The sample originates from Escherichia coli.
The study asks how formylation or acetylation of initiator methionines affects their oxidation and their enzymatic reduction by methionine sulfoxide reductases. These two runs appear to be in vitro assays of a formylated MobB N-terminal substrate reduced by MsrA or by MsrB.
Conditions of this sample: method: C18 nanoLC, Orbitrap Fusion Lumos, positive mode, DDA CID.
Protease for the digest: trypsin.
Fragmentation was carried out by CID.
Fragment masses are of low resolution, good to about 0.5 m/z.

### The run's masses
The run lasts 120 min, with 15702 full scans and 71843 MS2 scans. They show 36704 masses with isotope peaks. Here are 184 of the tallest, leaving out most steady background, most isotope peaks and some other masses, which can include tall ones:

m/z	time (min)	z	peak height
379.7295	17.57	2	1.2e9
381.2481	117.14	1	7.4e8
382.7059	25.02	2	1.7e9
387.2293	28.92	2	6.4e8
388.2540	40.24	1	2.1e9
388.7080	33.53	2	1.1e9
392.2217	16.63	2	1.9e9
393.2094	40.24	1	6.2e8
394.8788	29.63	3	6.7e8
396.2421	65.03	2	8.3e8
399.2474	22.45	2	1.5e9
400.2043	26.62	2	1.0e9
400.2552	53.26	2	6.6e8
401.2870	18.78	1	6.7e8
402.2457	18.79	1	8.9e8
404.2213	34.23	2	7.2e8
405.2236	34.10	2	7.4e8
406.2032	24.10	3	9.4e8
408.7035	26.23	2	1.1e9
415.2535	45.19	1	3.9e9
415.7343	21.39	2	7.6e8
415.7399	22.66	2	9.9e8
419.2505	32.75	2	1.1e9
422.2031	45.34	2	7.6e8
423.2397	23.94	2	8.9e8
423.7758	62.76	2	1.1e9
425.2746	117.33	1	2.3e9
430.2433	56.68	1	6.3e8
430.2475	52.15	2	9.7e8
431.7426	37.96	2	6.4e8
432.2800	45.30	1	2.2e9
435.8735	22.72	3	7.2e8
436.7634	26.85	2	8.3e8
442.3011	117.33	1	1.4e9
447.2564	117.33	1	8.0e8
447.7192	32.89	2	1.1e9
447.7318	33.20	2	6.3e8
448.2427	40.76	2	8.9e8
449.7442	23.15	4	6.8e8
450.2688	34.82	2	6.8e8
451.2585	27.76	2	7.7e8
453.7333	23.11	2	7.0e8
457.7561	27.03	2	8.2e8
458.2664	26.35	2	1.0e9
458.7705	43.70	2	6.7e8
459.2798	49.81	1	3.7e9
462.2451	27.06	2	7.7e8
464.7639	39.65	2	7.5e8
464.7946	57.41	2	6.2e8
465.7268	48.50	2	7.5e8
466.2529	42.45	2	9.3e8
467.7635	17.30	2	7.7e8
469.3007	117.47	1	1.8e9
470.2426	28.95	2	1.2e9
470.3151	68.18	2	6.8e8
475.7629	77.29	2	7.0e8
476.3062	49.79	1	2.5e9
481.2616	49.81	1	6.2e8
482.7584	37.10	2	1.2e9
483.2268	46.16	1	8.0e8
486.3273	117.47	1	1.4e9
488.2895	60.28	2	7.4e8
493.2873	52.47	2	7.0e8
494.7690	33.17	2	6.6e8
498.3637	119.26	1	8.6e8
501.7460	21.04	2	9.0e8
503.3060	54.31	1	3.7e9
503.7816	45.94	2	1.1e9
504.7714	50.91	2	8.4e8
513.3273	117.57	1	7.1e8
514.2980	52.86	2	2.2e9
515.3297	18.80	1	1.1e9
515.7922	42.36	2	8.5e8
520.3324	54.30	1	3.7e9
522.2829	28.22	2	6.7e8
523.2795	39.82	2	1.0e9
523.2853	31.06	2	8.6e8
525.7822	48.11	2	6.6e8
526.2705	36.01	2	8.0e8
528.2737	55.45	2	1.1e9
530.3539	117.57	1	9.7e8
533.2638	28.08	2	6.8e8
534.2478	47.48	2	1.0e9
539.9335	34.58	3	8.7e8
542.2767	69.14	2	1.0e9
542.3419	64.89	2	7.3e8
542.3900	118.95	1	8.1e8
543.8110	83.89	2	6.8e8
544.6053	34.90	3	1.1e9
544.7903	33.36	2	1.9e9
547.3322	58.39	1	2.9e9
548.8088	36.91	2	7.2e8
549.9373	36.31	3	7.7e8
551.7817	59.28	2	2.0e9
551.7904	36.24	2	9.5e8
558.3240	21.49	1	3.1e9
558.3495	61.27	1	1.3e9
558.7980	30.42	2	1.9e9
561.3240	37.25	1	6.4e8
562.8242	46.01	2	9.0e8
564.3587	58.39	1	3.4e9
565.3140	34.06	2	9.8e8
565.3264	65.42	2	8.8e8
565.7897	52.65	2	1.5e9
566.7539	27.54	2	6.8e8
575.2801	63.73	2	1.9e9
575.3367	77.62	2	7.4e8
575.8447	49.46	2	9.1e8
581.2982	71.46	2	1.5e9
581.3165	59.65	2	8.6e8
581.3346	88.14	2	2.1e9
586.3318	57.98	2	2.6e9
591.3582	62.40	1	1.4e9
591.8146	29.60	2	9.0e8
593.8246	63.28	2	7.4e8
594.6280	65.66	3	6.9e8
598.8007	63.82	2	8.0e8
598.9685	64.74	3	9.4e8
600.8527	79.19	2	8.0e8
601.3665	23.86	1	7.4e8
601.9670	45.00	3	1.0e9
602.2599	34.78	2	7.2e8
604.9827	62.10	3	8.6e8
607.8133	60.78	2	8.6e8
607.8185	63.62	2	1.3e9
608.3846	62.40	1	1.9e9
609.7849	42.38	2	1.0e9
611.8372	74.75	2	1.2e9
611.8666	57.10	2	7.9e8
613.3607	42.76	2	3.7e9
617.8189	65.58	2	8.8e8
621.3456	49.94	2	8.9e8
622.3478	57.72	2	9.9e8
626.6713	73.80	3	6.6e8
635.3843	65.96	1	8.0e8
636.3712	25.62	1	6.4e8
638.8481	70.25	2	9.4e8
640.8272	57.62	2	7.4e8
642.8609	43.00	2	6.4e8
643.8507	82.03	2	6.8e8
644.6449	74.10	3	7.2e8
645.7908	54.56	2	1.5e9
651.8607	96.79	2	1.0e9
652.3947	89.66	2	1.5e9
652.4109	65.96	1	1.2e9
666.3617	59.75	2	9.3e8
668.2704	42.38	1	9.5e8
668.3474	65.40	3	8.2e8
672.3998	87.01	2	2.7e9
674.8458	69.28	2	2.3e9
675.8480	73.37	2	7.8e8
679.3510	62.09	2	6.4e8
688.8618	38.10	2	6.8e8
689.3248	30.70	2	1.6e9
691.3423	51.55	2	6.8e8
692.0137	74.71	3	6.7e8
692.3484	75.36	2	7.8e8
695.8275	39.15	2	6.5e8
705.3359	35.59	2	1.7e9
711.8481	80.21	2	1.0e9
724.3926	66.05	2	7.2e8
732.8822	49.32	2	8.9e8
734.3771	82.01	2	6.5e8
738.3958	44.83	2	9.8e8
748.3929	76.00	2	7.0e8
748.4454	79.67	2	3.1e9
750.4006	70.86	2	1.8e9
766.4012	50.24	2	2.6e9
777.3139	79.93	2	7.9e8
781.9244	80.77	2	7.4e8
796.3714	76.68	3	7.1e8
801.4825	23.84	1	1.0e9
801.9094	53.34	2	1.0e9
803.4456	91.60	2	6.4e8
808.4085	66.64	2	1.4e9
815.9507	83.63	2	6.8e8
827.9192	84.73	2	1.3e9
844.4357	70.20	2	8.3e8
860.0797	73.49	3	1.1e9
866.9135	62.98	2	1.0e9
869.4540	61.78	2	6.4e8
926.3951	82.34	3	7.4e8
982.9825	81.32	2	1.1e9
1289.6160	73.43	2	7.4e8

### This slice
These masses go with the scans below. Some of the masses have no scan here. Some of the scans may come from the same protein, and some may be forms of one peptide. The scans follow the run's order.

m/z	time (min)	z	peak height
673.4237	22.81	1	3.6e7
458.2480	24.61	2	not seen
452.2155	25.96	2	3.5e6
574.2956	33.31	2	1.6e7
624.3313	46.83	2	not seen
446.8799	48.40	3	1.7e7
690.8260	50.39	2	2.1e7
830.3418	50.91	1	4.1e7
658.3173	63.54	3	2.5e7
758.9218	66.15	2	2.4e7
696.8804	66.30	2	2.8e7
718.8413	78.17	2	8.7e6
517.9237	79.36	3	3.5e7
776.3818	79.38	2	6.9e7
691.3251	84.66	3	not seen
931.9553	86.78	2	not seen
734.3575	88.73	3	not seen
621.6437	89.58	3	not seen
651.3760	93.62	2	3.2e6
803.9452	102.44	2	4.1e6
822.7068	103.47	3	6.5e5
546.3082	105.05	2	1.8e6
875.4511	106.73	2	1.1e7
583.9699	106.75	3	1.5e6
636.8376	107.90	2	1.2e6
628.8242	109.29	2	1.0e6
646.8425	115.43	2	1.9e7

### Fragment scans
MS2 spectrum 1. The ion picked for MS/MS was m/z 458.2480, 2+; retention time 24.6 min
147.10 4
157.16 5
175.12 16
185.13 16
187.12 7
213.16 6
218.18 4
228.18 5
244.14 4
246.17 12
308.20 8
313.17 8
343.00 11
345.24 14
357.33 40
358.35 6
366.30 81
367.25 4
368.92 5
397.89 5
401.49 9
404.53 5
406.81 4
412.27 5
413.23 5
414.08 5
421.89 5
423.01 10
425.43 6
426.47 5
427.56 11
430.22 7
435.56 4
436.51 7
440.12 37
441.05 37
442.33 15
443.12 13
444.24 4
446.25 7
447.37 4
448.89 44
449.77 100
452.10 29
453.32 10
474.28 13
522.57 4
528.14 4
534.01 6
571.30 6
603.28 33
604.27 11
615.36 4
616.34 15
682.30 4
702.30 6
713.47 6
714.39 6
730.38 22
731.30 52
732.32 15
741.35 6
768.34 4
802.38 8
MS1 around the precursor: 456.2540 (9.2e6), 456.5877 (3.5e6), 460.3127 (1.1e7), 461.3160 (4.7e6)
Annotated peaks:
175.12 → y1+
185.13 → b2+
313.17 → b3+
345.24 → y3+
357.33 → y6-H2O++
366.30 → y6++
442.33 → b4+
448.89 → precursor-H2O++
474.28 → y4+
571.30 → b5+
603.28 → y5+
604.27 → y5+ 13C
731.30 → y6+
732.32 → y6+ 13C
741.35 → b7+
802.38 → y7+
Sequence: LAQEEGIR, probability 99%
Protein: D-serine dehydratase (dsdA, P00926)

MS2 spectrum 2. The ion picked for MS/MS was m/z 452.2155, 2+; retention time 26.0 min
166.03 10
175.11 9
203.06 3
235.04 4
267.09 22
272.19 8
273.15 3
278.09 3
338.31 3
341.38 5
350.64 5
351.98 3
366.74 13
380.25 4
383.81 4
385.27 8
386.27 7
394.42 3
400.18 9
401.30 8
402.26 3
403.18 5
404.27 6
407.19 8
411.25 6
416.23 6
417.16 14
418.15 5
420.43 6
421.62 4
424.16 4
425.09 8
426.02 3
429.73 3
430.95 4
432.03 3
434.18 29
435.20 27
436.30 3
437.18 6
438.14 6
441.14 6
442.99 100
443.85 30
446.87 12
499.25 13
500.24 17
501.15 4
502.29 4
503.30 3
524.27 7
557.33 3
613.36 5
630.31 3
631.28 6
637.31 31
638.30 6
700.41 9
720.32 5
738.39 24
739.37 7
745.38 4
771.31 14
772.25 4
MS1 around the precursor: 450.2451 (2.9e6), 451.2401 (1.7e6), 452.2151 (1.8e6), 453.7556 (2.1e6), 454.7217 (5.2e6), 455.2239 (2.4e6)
Annotated peaks:
166.03 → y1+
267.09 → y2+
380.25 → y3+
407.19 → b4-H2O+
425.09 → b4+
442.99 → precursor-H2O++
524.27 → b5+
637.31 → b6+
638.30 → b6+ 13C
720.32 → b7-H2O+
738.39 → b7+
739.37 → b7+ 13C
745.38 → y6+
Sequence: SAEHVLTM[Oxidation], probability 99%
Protein: Glutamine synthetase (glnA, P0A9C7)

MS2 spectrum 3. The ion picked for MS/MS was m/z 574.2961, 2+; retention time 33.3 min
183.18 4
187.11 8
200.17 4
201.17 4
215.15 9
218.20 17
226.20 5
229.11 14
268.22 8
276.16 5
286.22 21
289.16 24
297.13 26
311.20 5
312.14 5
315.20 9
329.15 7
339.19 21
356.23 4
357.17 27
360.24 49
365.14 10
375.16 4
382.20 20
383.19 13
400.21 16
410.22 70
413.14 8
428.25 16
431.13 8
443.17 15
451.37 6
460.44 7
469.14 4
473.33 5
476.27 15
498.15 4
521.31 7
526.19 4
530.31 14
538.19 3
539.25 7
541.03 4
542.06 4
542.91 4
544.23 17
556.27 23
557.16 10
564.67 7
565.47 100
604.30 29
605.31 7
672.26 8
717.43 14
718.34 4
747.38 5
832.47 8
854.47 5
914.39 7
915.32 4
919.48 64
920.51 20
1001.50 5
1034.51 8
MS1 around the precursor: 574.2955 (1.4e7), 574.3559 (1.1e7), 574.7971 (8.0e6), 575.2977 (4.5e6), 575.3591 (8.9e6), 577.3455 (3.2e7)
Annotated peaks:
201.17 → a2+
229.11 → b2+
276.16 → y2+
357.17 → y3-H2O+
375.16 → y3+
413.14 → b4-H2O+
431.13 → b4+
460.44 → y8++
476.27 → y4+
526.19 → b5-H2O+
544.23 → b5+
565.47 → precursor-H2O++
604.30 → y5+
605.31 → y5+ 13C
672.26 → b6+
717.43 → y6+
718.34 → y6+ 13C
832.47 → y7+
854.47 → b8-H2O+
919.48 → y8+
920.51 → y8+ 13C
1001.50 → b9+
1034.51 → y9+
Sequence: LDSDIQTVEK, probability 99%
Protein: Ribonuclease 3 (rnc, P0A7Y2)

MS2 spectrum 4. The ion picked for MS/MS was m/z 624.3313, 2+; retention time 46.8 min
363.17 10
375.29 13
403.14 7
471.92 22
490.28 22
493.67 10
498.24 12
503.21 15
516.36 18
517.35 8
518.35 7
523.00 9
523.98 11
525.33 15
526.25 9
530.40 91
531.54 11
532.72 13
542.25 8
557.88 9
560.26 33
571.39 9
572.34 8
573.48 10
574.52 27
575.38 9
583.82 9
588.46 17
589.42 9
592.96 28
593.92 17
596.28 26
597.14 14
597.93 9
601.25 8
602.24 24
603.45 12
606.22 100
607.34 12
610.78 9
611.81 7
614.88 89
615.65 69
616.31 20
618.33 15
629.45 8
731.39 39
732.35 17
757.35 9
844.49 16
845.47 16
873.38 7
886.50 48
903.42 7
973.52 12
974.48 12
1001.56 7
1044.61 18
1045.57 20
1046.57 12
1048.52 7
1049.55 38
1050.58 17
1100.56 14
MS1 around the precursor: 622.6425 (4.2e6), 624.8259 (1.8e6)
Annotated peaks:
375.29 → y3+
403.14 → b4+
490.28 → y4+
498.24 → b5-H2O+
516.36 → b5+
517.35 → b5+ 13C
523.00 → y9++
573.48 → y10++
614.88 → precursor-H2O++
618.33 → y5+
629.45 → b6+
731.39 → y6+
732.35 → y6+ 13C
757.35 → b7+
844.49 → y7+
973.52 → y8+
1001.56 → b9+
1044.61 → y9+
1100.56 → b10+
Sequence: TTAEIIQDEVK selected as M+1, probability 99%
Protein: ABC transporter ATP-binding protein ModF (modF, P31060)

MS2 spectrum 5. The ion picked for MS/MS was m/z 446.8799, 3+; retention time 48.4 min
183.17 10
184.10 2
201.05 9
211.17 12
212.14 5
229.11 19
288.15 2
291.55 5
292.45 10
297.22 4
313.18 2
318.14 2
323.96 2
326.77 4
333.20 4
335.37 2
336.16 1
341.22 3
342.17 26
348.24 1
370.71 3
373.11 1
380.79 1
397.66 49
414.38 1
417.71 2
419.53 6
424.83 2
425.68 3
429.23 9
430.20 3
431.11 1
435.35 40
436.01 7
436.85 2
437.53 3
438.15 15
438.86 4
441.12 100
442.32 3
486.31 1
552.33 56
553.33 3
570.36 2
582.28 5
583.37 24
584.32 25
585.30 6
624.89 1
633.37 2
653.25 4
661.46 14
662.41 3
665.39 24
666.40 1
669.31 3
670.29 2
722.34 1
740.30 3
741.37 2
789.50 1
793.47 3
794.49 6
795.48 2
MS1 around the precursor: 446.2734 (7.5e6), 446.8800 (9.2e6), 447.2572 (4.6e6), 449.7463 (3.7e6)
Annotated peaks:
183.17 → b2-NH3+
335.37 → y5++
435.35 → y3+
441.12 → precursor-H2O+++
570.36 → y9++
669.31 → y5+
Sequence: QAFHDASFM[Oxidation]LR, probability 99%
Protein: Fumarate hydratase class I, aerobic (fumA, Q8X4P8) (or a close relative)

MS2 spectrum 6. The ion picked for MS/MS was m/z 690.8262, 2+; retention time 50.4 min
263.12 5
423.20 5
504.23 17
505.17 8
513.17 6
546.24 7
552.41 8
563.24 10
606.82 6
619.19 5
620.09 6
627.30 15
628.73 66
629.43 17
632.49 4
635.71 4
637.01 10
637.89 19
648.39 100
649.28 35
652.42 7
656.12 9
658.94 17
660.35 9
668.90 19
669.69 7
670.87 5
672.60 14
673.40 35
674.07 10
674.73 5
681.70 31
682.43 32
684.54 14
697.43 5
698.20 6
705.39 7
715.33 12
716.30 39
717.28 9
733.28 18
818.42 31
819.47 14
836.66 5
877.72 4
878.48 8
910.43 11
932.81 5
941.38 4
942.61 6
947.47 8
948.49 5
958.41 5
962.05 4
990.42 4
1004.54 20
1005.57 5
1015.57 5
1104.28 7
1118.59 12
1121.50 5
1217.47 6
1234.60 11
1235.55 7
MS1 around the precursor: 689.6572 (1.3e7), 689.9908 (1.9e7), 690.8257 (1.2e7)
Annotated peaks:
263.12 → b2+
423.20 → y3+
546.24 → b5-NH3+
563.24 → b5+
620.09 → b6+
648.39 → y5+
649.28 → y5+ 13C
681.70 → precursor-H2O++
705.39 → a7+
715.33 → b7-H2O+
716.30 → b7-NH3+
717.28 → b7-NH3+ 13C
733.28 → b7+
818.42 → y7+
819.47 → y7+ 13C
941.38 → b9-NH3+
947.47 → y8+
948.49 → y8+ 13C
958.41 → b9+
1004.54 → y9+
1005.57 → y9+ 13C
1118.59 → y10+
1121.50 → b10+
1217.47 → b11-NH3+
1234.60 → b11+
1235.55 → b11+ 13C
Sequence: M[Oxidation]DNGEGLPQYIK, probability 99%
Protein: Fumarate hydratase class I, aerobic (fumA, Q8X4P8)

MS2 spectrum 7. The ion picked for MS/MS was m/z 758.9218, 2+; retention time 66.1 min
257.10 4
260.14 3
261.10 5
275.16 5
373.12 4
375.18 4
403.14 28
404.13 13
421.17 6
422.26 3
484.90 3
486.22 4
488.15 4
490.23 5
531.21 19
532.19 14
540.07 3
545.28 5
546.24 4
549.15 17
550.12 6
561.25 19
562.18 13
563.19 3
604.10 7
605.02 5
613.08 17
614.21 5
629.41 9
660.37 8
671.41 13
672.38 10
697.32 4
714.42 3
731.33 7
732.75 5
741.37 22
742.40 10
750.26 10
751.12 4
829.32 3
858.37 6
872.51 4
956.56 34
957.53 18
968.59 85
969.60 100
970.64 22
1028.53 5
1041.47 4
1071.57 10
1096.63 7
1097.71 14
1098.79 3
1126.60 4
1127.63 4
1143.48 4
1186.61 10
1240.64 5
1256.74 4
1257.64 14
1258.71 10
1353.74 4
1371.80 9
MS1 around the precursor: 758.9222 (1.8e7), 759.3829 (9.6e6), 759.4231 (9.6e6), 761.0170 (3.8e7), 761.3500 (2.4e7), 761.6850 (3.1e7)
Annotated peaks:
260.14 → y2+
275.16 → b2-H2O+
373.12 → y3+
403.14 → b3-H2O+
421.17 → b3+
484.90 → y9++
486.22 → y4+
531.21 → b4-H2O+
549.15 → b4+
550.12 → b4+ 13C
613.08 → y11++
629.41 → b5-NH3+
671.41 → y6+
731.33 → a6+
741.37 → b6-H2O+ or y7-NH3+
829.32 → b7-NH3+
968.59 → y9+
1096.63 → y10+
1126.60 → b10-H2O+
1240.64 → b11-NH3+
1257.64 → b11+
1258.71 → b11+ 13C
1353.74 → b12-NH3+
Sequence: EYQQPISGQLLLK, probability 99%
Protein: D-serine dehydratase (dsdA, P00926)

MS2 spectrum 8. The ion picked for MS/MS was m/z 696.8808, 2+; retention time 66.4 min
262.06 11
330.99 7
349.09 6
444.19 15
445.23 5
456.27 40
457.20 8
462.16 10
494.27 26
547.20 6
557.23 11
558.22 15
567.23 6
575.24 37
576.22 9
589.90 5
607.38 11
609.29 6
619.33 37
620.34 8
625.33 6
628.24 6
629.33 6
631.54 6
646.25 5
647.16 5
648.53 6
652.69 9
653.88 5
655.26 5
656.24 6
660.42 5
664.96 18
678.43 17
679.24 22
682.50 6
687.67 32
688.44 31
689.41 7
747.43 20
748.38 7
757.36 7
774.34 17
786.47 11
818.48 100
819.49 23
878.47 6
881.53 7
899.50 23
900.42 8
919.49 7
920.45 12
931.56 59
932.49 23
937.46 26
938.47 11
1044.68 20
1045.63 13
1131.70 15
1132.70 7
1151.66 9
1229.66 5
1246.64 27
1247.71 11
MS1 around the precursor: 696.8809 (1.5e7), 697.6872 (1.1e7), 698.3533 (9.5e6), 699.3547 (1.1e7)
Annotated peaks:
262.06 → b2+
330.99 → b3-H2O+
349.09 → b3+
444.19 → b4-H2O+
456.27 → y4+
457.20 → y4+ 13C
462.16 → b4+
547.20 → a5+
557.23 → b5-H2O+
558.22 → b5-NH3+
575.24 → b5+
576.22 → b5+ 13C
619.33 → y5+
620.34 → y5+ 13C
628.24 → b6-H2O+
629.33 → b6-NH3+
646.25 → b6+
687.67 → precursor-H2O++
747.43 → y6+
748.38 → y6+ 13C
757.36 → b7-NH3+
774.34 → b7+
818.48 → y7+
819.49 → y7+ 13C
919.49 → b8-H2O+
920.45 → b8-NH3+
931.56 → y8+
932.49 → y8+ 13C
937.46 → b8+
938.47 → b8+ 13C
1044.68 → y9+
1045.63 → y9+ 13C
1131.70 → y10+
1132.70 → y10+ 13C
1229.66 → b11-NH3+
1246.64 → b11+
1247.71 → b11+ 13C
Sequence: M[Oxidation]NSLIAQYPLVK, probability 99%
Protein: D-serine dehydratase (dsdA, P00926)

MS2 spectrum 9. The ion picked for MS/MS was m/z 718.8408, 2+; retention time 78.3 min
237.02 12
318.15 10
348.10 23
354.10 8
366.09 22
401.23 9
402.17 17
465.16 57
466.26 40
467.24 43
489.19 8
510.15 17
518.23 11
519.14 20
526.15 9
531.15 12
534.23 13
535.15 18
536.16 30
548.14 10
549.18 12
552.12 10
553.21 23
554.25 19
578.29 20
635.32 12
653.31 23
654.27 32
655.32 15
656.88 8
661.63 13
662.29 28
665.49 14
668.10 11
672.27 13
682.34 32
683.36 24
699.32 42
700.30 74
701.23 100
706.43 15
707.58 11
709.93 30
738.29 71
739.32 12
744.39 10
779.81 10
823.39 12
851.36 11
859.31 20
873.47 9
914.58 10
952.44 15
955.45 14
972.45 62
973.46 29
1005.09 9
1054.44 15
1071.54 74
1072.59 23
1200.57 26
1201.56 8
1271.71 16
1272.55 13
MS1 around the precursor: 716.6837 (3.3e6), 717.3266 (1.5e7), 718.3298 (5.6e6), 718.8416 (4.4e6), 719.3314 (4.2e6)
Annotated peaks:
237.02 → y2+
348.10 → y3-H2O+
366.09 → y3+
465.16 → y4+
467.24 → b5-H2O+
578.29 → y5+
682.34 → b7-NH3+
699.32 → b7+
709.93 → precursor-H2O++
738.29 → y6+
739.32 → y6+ 13C
851.36 → y7+
859.31 → b8+
952.44 → y8+
955.45 → b9-NH3+
972.45 → b9+
973.46 → b9+ 13C
1054.44 → b10-NH3+
1071.54 → b10+
1072.59 → b10+ 13C
1200.57 → b11+
1201.56 → b11+ 13C
1271.71 → b12+
1272.55 → b12+ 13C
Sequence: VNVGDTLC[Carbamidomethyl]IVEAM[Oxidation], probability 99%
Protein: Biotin carboxyl carrier protein of acetyl-CoA carboxylase (accB, P0ABE0)

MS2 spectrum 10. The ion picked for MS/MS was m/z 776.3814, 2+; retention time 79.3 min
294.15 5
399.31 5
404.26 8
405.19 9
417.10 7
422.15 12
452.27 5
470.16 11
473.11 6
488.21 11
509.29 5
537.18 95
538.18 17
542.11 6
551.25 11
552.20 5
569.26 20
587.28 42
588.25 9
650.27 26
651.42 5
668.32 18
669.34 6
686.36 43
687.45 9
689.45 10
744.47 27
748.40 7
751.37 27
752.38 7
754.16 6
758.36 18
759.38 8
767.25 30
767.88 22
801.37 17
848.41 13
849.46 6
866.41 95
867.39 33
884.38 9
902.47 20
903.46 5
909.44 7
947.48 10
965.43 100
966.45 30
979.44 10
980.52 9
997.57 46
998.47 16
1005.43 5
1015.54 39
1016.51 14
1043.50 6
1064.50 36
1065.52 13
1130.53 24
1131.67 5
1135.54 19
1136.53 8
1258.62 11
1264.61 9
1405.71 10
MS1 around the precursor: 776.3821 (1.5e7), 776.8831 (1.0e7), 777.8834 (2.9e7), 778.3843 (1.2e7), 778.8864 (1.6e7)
Annotated peaks:
294.15 → y2+
399.31 → b4-H2O+
404.26 → y3-H2O+
405.19 → y3-NH3+
417.10 → b4+
422.15 → y3+
470.16 → b5-H2O+
488.21 → b5+
537.18 → y4+
538.18 → y4+ 13C
569.26 → b6-H2O+
587.28 → b6+
588.25 → b6+ 13C
650.27 → y5+
651.42 → y5+ 13C
668.32 → b7-H2O+
686.36 → b7+
687.45 → b7+ 13C
689.45 → y12++
751.37 → y6+
752.38 → y6+ 13C
767.25 → precursor-H2O++
801.37 → b8+
848.41 → y7-H2O+
849.46 → y7-H2O+ 13C
866.41 → y7+
867.39 → y7+ 13C
884.38 → b9-H2O+
902.47 → b9+
903.46 → b9+ 13C
947.48 → y8-H2O+
965.43 → y8+
966.45 → y8+ 13C
997.57 → b10-H2O+
998.47 → b10-H2O+ 13C
1015.54 → b10+
1016.51 → b10+ 13C
1064.50 → y9+
1065.52 → y9+ 13C
1130.53 → b11+
1131.67 → b11+ 13C
1135.54 → y10+
1136.53 → y10+ 13C
1258.62 → b12+
1264.61 → y11+
1405.71 → b13+
Sequence: SSLEAVVDTLDQM[Oxidation]K, probability 99%
Protein: Peptide chain release factor 2 (prfB, P66024)

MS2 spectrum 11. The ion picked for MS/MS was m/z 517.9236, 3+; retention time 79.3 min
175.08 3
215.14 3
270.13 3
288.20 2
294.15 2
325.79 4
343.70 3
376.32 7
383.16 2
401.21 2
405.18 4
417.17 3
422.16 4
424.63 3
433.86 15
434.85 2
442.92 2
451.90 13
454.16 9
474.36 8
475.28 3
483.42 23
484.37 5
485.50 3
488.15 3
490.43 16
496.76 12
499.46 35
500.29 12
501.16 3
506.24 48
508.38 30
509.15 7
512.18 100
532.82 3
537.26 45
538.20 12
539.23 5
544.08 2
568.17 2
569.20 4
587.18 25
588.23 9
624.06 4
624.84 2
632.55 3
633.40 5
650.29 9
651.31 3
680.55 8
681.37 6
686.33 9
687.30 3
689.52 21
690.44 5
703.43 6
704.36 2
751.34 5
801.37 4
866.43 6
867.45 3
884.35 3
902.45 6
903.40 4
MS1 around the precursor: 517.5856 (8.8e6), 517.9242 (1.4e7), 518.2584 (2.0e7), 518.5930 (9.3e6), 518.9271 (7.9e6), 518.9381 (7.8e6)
Same neutral mass as scan 10, at another charge and at about the same time. Shared peaks include that scan's b9+, y2+, y3+, y4+, y5+, y6+, y7+ and y12++.
Annotated peaks:
175.08 → b2+
270.13 → b3-H2O+
288.20 → b3+
294.15 → y2+
343.70 → b7++
401.21 → b8++
405.18 → y3-NH3+
417.17 → b4+
422.16 → y3+
433.86 → y7++
451.90 → b9++
474.36 → y8-H2O++
483.42 → y8++
488.15 → b5+
499.46 → b10-H2O++
508.38 → b10++
512.18 → precursor-H2O+++
532.82 → y9++
537.26 → y4+
538.20 → y4+ 13C
587.18 → b6+
588.23 → b6+ 13C
650.29 → y5+
651.31 → y5+ 13C
680.55 → y12-H2O++
686.33 → b7+
687.30 → b7+ 13C
689.52 → y12++
703.43 → b13++
751.34 → y6+
801.37 → b8+
866.43 → y7+
867.45 → y7+ 13C
902.45 → b9+
903.40 → b9+ 13C
Sequence: SSLEAVVDTLDQM[Oxidation]K, probability 99%
Protein: Peptide chain release factor 2 (prfB, P66024)

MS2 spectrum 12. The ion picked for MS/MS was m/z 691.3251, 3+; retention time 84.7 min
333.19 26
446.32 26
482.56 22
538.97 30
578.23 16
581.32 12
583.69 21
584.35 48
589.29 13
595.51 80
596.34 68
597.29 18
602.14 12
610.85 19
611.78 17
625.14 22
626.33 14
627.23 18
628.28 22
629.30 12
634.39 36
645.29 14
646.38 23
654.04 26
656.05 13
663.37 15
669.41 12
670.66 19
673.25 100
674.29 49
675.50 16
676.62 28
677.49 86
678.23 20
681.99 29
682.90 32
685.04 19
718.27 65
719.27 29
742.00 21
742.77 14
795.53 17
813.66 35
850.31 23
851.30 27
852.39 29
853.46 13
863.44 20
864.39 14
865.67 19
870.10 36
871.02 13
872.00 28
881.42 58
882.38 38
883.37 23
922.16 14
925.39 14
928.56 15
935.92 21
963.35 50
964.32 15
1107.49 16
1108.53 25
Annotated peaks:
333.19 → y2+
446.32 → y3+
482.56 → y8++
589.29 → b5+
595.51 → y10++
610.85 → b10++
646.38 → y5+
718.27 → b6+
719.27 → b6+ 13C
850.31 → y7+
881.42 → b7+
882.38 → b7+ 13C
935.92 → y15++
963.35 → y8+
964.32 → y8+ 13C
1107.49 → b9+
Sequence: SLEC[Carbamidomethyl]VEYPELGM[Oxidation]EAIWK selected as M+2, probability 99%
Protein: Fumarate hydratase class I, aerobic (fumA, Q8X4P8)

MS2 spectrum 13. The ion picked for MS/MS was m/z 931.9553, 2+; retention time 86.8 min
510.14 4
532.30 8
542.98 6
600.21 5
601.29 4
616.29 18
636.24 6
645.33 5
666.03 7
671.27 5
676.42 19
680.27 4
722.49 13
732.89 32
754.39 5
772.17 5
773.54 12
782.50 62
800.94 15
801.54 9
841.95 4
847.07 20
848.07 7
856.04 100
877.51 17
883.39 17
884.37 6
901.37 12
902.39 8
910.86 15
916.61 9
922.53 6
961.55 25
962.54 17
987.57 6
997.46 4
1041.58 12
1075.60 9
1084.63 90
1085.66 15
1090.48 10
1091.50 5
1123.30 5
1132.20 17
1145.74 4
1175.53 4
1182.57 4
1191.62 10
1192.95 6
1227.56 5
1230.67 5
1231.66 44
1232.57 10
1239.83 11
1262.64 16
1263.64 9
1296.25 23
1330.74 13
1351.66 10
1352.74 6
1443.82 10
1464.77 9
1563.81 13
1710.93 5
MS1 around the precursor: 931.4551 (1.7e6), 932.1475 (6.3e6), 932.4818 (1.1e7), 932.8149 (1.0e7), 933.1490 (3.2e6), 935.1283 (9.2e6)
Annotated peaks:
510.14 → y4+
600.21 → b5+
671.27 → b6+
680.27 → y6+
754.39 → b7-H2O+
883.39 → b8-H2O+
901.37 → b8+
902.39 → b8+ 13C
922.53 → precursor-H2O++
961.55 → y9+
962.54 → y9+ 13C
1090.48 → y10+
1091.50 → y10+ 13C
1182.57 → b11+
1191.62 → y11+
1239.83 → b12+
1262.64 → y12+
1263.64 → y12+ 13C
Sequence: DGQWIATEPLAGLTM[Oxidation]DK selected as M+1, probability 90%
Protein: Galactose/methyl galactoside import ATP-binding protein MglA (mglA, Q8X5D9)

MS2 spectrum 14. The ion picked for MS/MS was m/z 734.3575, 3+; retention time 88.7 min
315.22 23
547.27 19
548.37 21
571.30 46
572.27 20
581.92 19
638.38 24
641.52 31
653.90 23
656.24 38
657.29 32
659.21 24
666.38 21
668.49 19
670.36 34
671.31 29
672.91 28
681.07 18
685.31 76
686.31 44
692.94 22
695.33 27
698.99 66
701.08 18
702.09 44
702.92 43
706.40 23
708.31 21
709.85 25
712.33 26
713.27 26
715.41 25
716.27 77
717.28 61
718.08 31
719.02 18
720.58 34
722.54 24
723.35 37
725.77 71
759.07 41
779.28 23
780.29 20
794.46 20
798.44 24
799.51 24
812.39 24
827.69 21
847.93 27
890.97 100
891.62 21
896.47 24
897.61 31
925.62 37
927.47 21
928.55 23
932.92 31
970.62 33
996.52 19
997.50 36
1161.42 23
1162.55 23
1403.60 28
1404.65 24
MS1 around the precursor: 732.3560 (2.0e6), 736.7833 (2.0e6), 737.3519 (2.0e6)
Annotated peaks:
571.30 → y5+
572.27 → y5+ 13C
685.31 → y6+
686.31 → y6+ 13C
702.09 → b12++
759.07 → b13++
798.44 → y7+
847.93 → y15-H2O++
890.97 → b16-H2O++
927.47 → y8+
1161.42 → b10+
1403.60 → b12+
1404.65 → b12+ 13C
Sequence: VYPEVDDDIDIEINPADLR, probability 90%
Protein: Peptide chain release factor 2 (prfB, P66024)

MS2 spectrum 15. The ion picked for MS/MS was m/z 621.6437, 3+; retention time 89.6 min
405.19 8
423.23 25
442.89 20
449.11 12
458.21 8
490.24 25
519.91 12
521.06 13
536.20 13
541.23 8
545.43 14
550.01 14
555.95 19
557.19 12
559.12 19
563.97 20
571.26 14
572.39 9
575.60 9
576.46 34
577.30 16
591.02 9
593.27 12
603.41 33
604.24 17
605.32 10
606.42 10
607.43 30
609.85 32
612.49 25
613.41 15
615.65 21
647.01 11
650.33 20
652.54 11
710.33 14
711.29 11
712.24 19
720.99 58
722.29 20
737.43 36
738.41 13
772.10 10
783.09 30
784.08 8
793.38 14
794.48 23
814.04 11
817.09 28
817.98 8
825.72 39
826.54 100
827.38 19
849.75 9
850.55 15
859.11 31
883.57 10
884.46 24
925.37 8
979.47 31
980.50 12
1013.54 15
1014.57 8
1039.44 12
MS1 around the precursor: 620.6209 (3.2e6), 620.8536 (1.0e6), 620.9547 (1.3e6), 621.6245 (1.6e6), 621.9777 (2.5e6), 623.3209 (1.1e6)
Annotated peaks:
405.19 → y3-H2O+
423.23 → y3+
442.89 → y7++
458.21 → b5+
490.24 → b9++
563.97 → b10++
571.26 → y9++
607.43 → b11++
650.33 → y5+
720.99 → b13++
722.29 → b7+
737.43 → y6+
738.41 → y6+ 13C
794.48 → b14++
825.72 → y14++
859.11 → b15++
884.46 → y7+
979.47 → b9+
980.50 → b9+ 13C
1013.54 → y8+
1014.57 → y8+ 13C
Sequence: VIGSTTYQEFSNIFEK, probability 99%
Protein: ATP-dependent Clp protease ATP-binding subunit ClpA (clpA, P0ABI1)

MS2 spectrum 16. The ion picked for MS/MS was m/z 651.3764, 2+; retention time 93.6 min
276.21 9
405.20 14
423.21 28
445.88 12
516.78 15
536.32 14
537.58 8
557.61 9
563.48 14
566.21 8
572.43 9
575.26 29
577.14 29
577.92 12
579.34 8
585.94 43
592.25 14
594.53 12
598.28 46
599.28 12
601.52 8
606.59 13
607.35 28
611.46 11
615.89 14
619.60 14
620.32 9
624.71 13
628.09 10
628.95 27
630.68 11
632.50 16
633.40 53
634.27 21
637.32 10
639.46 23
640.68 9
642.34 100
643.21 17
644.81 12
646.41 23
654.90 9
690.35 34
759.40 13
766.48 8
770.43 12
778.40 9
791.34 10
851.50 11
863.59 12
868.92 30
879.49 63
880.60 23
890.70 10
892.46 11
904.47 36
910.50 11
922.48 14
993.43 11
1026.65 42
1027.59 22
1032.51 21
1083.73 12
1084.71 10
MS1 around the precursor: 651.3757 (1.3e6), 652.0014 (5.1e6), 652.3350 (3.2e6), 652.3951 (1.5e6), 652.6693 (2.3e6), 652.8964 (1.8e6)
Annotated peaks:
276.21 → y3+
405.20 → y4-H2O+
423.21 → y4+
536.32 → y5+
585.94 → b11++
642.34 → precursor-H2O++
766.48 → b7+
778.40 → y7+
879.49 → b8+
880.60 → b8+ 13C
892.46 → y8+
1026.65 → b9+
1027.59 → b9+ 13C
1083.73 → b10+
1084.71 → b10+ 13C
Sequence: KPLANELLFGSL, probability 98%
Protein: ATP-dependent Clp protease ATP-binding subunit ClpA (clpA, P0ABI1)

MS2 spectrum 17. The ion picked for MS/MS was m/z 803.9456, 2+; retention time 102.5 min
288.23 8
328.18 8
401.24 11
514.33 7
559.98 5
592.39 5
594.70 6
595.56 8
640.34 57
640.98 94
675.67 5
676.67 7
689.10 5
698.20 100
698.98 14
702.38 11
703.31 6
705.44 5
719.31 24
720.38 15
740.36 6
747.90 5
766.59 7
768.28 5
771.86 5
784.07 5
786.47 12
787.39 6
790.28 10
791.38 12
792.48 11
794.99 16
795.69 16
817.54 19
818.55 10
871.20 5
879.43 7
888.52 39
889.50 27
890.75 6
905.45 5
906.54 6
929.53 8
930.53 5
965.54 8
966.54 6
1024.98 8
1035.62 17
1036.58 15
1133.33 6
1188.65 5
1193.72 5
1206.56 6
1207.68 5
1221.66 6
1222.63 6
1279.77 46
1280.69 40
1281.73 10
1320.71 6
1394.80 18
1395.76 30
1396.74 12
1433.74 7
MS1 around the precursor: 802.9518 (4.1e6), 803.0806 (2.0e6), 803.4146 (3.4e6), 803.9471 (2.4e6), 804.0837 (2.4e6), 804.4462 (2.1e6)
Annotated peaks:
288.23 → y2+
328.18 → b3+
401.24 → y3+
514.33 → y4+
640.34 → y11++
698.20 → y12++
702.38 → y6+
719.31 → b6+
790.28 → b7+
794.99 → precursor-H2O++
817.54 → y7+
818.55 → y7+ 13C
888.52 → y8+
889.50 → y8+ 13C
905.45 → b8+
1035.62 → y9+
1188.65 → b11-H2O+
1206.56 → b11+
1207.68 → b11+ 13C
1279.77 → y11+
1280.69 → y11+ 13C
1394.80 → y12+
Sequence: VIDPFFADSTLIIR, probability 99%
Protein: Glutamine synthetase (glnA, P0A9C7)

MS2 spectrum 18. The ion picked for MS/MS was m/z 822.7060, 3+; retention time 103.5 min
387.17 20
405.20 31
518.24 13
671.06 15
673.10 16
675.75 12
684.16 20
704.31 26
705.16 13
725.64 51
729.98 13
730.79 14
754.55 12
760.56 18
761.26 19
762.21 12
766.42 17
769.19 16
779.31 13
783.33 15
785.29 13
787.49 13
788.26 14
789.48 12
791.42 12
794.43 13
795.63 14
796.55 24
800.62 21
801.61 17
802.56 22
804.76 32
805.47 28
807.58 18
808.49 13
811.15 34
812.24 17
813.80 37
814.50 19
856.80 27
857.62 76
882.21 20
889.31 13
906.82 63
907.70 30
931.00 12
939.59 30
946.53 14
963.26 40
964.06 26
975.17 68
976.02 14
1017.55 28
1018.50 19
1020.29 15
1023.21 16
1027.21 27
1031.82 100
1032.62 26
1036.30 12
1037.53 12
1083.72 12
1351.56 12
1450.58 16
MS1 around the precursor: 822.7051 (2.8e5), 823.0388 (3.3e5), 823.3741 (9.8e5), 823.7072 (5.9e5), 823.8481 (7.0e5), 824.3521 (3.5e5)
Annotated peaks:
387.17 → y3-H2O+ or a4+
405.20 → y3+
518.24 → y4+
675.75 → b12++
704.31 → y6+
705.16 → y6+ 13C
725.64 → b13++
761.26 → b14++
788.26 → b7+
882.21 → b16++
889.31 → b8+
939.59 → b17++
946.53 → y8+
975.17 → b18++
1017.55 → y9+
1018.50 → y9+ 13C
1031.82 → b19++
1036.30 → b9+
Sequence: VEADDEETFNEAVAELDALEEK, probability 90%
Protein: Peptide chain release factor 2 (prfB, P66024)

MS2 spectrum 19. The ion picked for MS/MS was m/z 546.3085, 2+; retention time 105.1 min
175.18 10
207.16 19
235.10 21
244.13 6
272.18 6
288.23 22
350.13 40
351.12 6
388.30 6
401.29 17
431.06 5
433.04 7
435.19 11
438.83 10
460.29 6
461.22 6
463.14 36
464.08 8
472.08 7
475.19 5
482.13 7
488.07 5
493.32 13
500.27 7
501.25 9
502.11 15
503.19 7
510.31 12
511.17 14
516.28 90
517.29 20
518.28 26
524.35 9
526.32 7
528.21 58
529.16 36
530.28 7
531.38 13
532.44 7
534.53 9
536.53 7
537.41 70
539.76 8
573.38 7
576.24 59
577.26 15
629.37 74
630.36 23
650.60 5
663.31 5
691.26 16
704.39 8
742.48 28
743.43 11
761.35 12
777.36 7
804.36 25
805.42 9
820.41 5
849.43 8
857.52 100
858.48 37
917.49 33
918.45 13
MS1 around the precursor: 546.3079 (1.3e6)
Annotated peaks:
175.18 → y1+
207.16 → a2+
235.10 → b2+
288.23 → y2+
350.13 → b3+
351.12 → b3+ 13C
401.29 → y3+
435.19 → a4+
463.14 → b4+
464.08 → b4+ 13C
516.28 → y4+
517.29 → y4+ 13C
537.41 → precursor-H2O++
576.24 → b5+
577.26 → b5+ 13C
629.37 → y5+
630.36 → y5+ 13C
663.31 → a6+
691.26 → b6+
742.48 → y6+
743.43 → y6+ 13C
804.36 → b7+
805.42 → b7+ 13C
857.52 → y7+
858.48 → y7+ 13C
917.49 → b8+
918.45 → b8+ 13C
Sequence: AYDLLDLLR, probability 99%
Protein: Zinc uptake regulation protein (zur, P0AC51)

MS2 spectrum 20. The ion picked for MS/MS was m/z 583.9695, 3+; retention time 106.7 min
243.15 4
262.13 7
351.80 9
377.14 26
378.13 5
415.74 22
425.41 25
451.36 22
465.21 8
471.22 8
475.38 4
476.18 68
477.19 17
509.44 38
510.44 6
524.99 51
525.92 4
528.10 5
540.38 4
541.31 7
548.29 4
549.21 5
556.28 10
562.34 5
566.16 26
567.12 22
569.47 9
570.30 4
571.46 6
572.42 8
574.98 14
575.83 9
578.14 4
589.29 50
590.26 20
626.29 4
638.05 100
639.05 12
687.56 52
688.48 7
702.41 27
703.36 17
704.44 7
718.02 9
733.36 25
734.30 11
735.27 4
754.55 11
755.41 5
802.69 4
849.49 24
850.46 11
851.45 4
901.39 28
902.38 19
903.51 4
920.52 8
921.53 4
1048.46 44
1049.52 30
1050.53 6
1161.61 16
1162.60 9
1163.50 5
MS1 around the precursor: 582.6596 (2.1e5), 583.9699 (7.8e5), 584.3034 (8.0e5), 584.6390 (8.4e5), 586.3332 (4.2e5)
Annotated peaks:
243.15 → b2+
262.13 → y2+
351.80 → y6++
377.14 → y3+
378.13 → y3+ 13C
415.74 → b7++
425.41 → y7++
451.36 → b8++
471.22 → b4+
476.18 → y4+
477.19 → y4+ 13C
509.44 → y9++
524.99 → b9++
589.29 → y5+
590.26 → y5+ 13C
638.05 → b11++
687.56 → b12++
702.41 → y6+
733.36 → b6+
734.30 → b6+ 13C
754.55 → y13++
849.49 → y7+
850.46 → y7+ 13C
901.39 → b8+
902.38 → b8+ 13C
920.52 → y8+
921.53 → y8+ 13C
1048.46 → b9+
1049.52 → b9+ 13C
1161.61 → b10+
1162.60 → b10+ 13C
Sequence: IEVEDFPAFILVDDK, probability 99%
Protein: Fumarate hydratase class I, aerobic (fumA, Q8X4P8) (or a close relative)

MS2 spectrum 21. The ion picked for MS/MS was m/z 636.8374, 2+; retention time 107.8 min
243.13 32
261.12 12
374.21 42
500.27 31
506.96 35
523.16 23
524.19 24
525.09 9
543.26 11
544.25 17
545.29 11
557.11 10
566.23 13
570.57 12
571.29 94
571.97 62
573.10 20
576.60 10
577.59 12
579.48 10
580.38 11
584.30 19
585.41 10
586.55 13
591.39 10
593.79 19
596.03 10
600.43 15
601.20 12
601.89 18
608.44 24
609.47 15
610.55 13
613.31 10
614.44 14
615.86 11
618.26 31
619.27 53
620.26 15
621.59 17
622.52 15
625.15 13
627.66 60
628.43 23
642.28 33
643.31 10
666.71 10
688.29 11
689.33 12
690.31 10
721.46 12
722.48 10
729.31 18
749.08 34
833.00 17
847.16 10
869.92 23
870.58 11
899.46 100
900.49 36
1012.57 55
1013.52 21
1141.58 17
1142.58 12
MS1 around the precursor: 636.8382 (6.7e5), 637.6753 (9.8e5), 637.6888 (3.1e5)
Annotated peaks:
243.13 → y2-H2O+
261.12 → y2+
374.21 → y3+
543.26 → b5+
544.25 → y5+
613.31 → y6-H2O+
627.66 → precursor-H2O++
642.28 → b6+
643.31 → b6+ 13C
729.31 → b7+
899.46 → b9+
900.49 → b9+ 13C
1012.57 → b10+
1013.52 → b10+ 13C
1141.58 → b11+
1142.58 → b11+ 13C
Sequence: QGLEDVSGLLEL, probability 99%
Protein: Peptide chain release factor 2 (prfB, P66024)

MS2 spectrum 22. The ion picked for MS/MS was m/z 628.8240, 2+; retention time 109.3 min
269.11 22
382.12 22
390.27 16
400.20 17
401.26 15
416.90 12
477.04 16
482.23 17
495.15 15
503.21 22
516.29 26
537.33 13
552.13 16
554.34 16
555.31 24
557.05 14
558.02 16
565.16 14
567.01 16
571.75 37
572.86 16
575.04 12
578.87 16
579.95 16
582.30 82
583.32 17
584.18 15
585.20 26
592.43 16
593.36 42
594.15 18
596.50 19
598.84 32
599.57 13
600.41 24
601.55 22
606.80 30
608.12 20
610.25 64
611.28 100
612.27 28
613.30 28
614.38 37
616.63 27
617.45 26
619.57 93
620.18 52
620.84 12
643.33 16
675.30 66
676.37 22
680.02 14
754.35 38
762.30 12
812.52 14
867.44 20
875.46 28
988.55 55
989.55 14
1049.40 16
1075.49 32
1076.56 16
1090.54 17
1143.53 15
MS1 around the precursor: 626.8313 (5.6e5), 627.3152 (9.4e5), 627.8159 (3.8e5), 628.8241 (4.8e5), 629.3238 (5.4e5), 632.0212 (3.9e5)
Annotated peaks:
269.11 → y2+
382.12 → y3+
390.27 → b3+
495.15 → y4+
503.21 → b4+
582.30 → y5+
583.32 → y5+ 13C
619.57 → precursor-H2O++
675.30 → b6+
676.37 → b6+ 13C
754.35 → y7+
762.30 → b7+
867.44 → y8+
875.46 → b8+
988.55 → b9+
989.55 → b9+ 13C
1075.49 → b10+
1076.56 → b10+ 13C
1143.53 → y10+
Sequence: LEFLGDSILSY, probability 99%
Protein: Ribonuclease 3 (rnc, P0A7Y2)

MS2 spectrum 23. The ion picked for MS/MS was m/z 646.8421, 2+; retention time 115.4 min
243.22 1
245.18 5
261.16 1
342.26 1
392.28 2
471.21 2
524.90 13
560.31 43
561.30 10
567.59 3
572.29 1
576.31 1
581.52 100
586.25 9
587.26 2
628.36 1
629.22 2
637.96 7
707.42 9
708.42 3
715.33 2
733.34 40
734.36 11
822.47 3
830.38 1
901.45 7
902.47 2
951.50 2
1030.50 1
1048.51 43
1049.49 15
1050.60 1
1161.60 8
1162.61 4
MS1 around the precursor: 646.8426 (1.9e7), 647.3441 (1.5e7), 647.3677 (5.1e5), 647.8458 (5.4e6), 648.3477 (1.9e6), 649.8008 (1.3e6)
Relative to scan 20, the neutral mass is about 457.22 Da lighter. Recurring here: that scan's b4+, b6+, b8+ and b9+. Shifted by that mass: that scan's y6+ to 245.18 (y2+ here), y7+ to 392.28 (y3+ here).
Annotated peaks:
245.18 → y2+
392.28 → y3+
471.21 → b4+
560.31 → y5+
561.30 → y5+ 13C
586.25 → b5+
587.26 → b5+ 13C
637.96 → precursor-H2O++
707.42 → y6+
708.42 → y6+ 13C
715.33 → b6-H2O+
733.34 → b6+
734.36 → b6+ 13C
822.47 → y7+
830.38 → b7+
901.45 → b8+
902.47 → b8+ 13C
1030.50 → b9-H2O+
1048.51 → b9+
1049.49 → b9+ 13C
Sequence: IEVEDFPAFIL, probability 99%
Protein: Fumarate hydratase class I, aerobic (fumA, Q8X4P8) (or a close relative)

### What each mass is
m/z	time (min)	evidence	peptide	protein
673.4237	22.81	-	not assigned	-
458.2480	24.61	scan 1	LAQEEGIR	dsdA
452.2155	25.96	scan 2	SAEHVLTM[Oxidation]	glnA
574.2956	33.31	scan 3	LDSDIQTVEK	rnc
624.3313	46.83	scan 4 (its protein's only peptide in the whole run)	TTAEIIQDEVK selected as M+1	modF (rests on one peptide)
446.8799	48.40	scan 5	QAFHDASFM[Oxidation]LR	fumA (or a close relative)
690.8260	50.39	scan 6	M[Oxidation]DNGEGLPQYIK	fumA
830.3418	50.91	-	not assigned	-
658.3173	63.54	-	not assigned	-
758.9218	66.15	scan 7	EYQQPISGQLLLK	dsdA
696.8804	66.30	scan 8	M[Oxidation]NSLIAQYPLVK	dsdA
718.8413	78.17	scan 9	VNVGDTLC[Carbamidomethyl]IVEAM[Oxidation]	accB
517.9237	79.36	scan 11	SSLEAVVDTLDQM[Oxidation]K	prfB
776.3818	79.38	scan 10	SSLEAVVDTLDQM[Oxidation]K	prfB
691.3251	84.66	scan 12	SLEC[Carbamidomethyl]VEYPELGM[Oxidation]EAIWK selected as M+2	fumA
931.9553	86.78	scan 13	DGQWIATEPLAGLTM[Oxidation]DK selected as M+1	mglA
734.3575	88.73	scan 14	VYPEVDDDIDIEINPADLR	prfB
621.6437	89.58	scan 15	VIGSTTYQEFSNIFEK	clpA
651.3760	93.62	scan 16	KPLANELLFGSL	clpA
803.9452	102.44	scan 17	VIDPFFADSTLIIR	glnA
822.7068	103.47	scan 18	VEADDEETFNEAVAELDALEEK	prfB
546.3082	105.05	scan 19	AYDLLDLLR	zur
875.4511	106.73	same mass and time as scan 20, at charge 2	IEVEDFPAFILVDDK	fumA (or a close relative)
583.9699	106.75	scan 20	IEVEDFPAFILVDDK	fumA (or a close relative)
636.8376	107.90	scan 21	QGLEDVSGLLEL	prfB
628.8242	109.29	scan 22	LEFLGDSILSY	rnc
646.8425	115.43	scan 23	IEVEDFPAFIL	fumA (or a close relative)

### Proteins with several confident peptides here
- Scans 1, 7 and 8: 3 peptides of D-serine dehydratase (dsdA, P00926). These scans cover residues 6-17, 94-106 and 375-382 of its 442 residues.
- Scans 2 and 17: 2 peptides of Glutamine synthetase (glnA, P0A9C7). These scans cover residues 2-9 and 76-89 of its 469 residues.
- Scans 3 and 22: 2 peptides of Ribonuclease 3 (rnc, P0A7Y2). These scans cover residues 40-50 and 125-134 of its 226 residues.
- Scans 5, 6, 12, 20 and 23: 5 peptides of Fumarate hydratase class I, aerobic (fumA, Q8X4P8). These scans cover residues 53-63, 404-415 and 499-530 of its 548 residues. 3 of the peptides could also come from a close relative.
- Scans 10, 11, 14, 18 and 21: 4 peptides of Peptide chain release factor 2 (prfB, P66024). These scans cover residues 61-86, 88-109 and 222-240 of its 365 residues.
- Scans 15 and 16: 2 peptides of ATP-dependent Clp protease ATP-binding subunit ClpA (clpA, P0ABI1). These scans cover residues 318-333 and 714-725 of its 758 residues.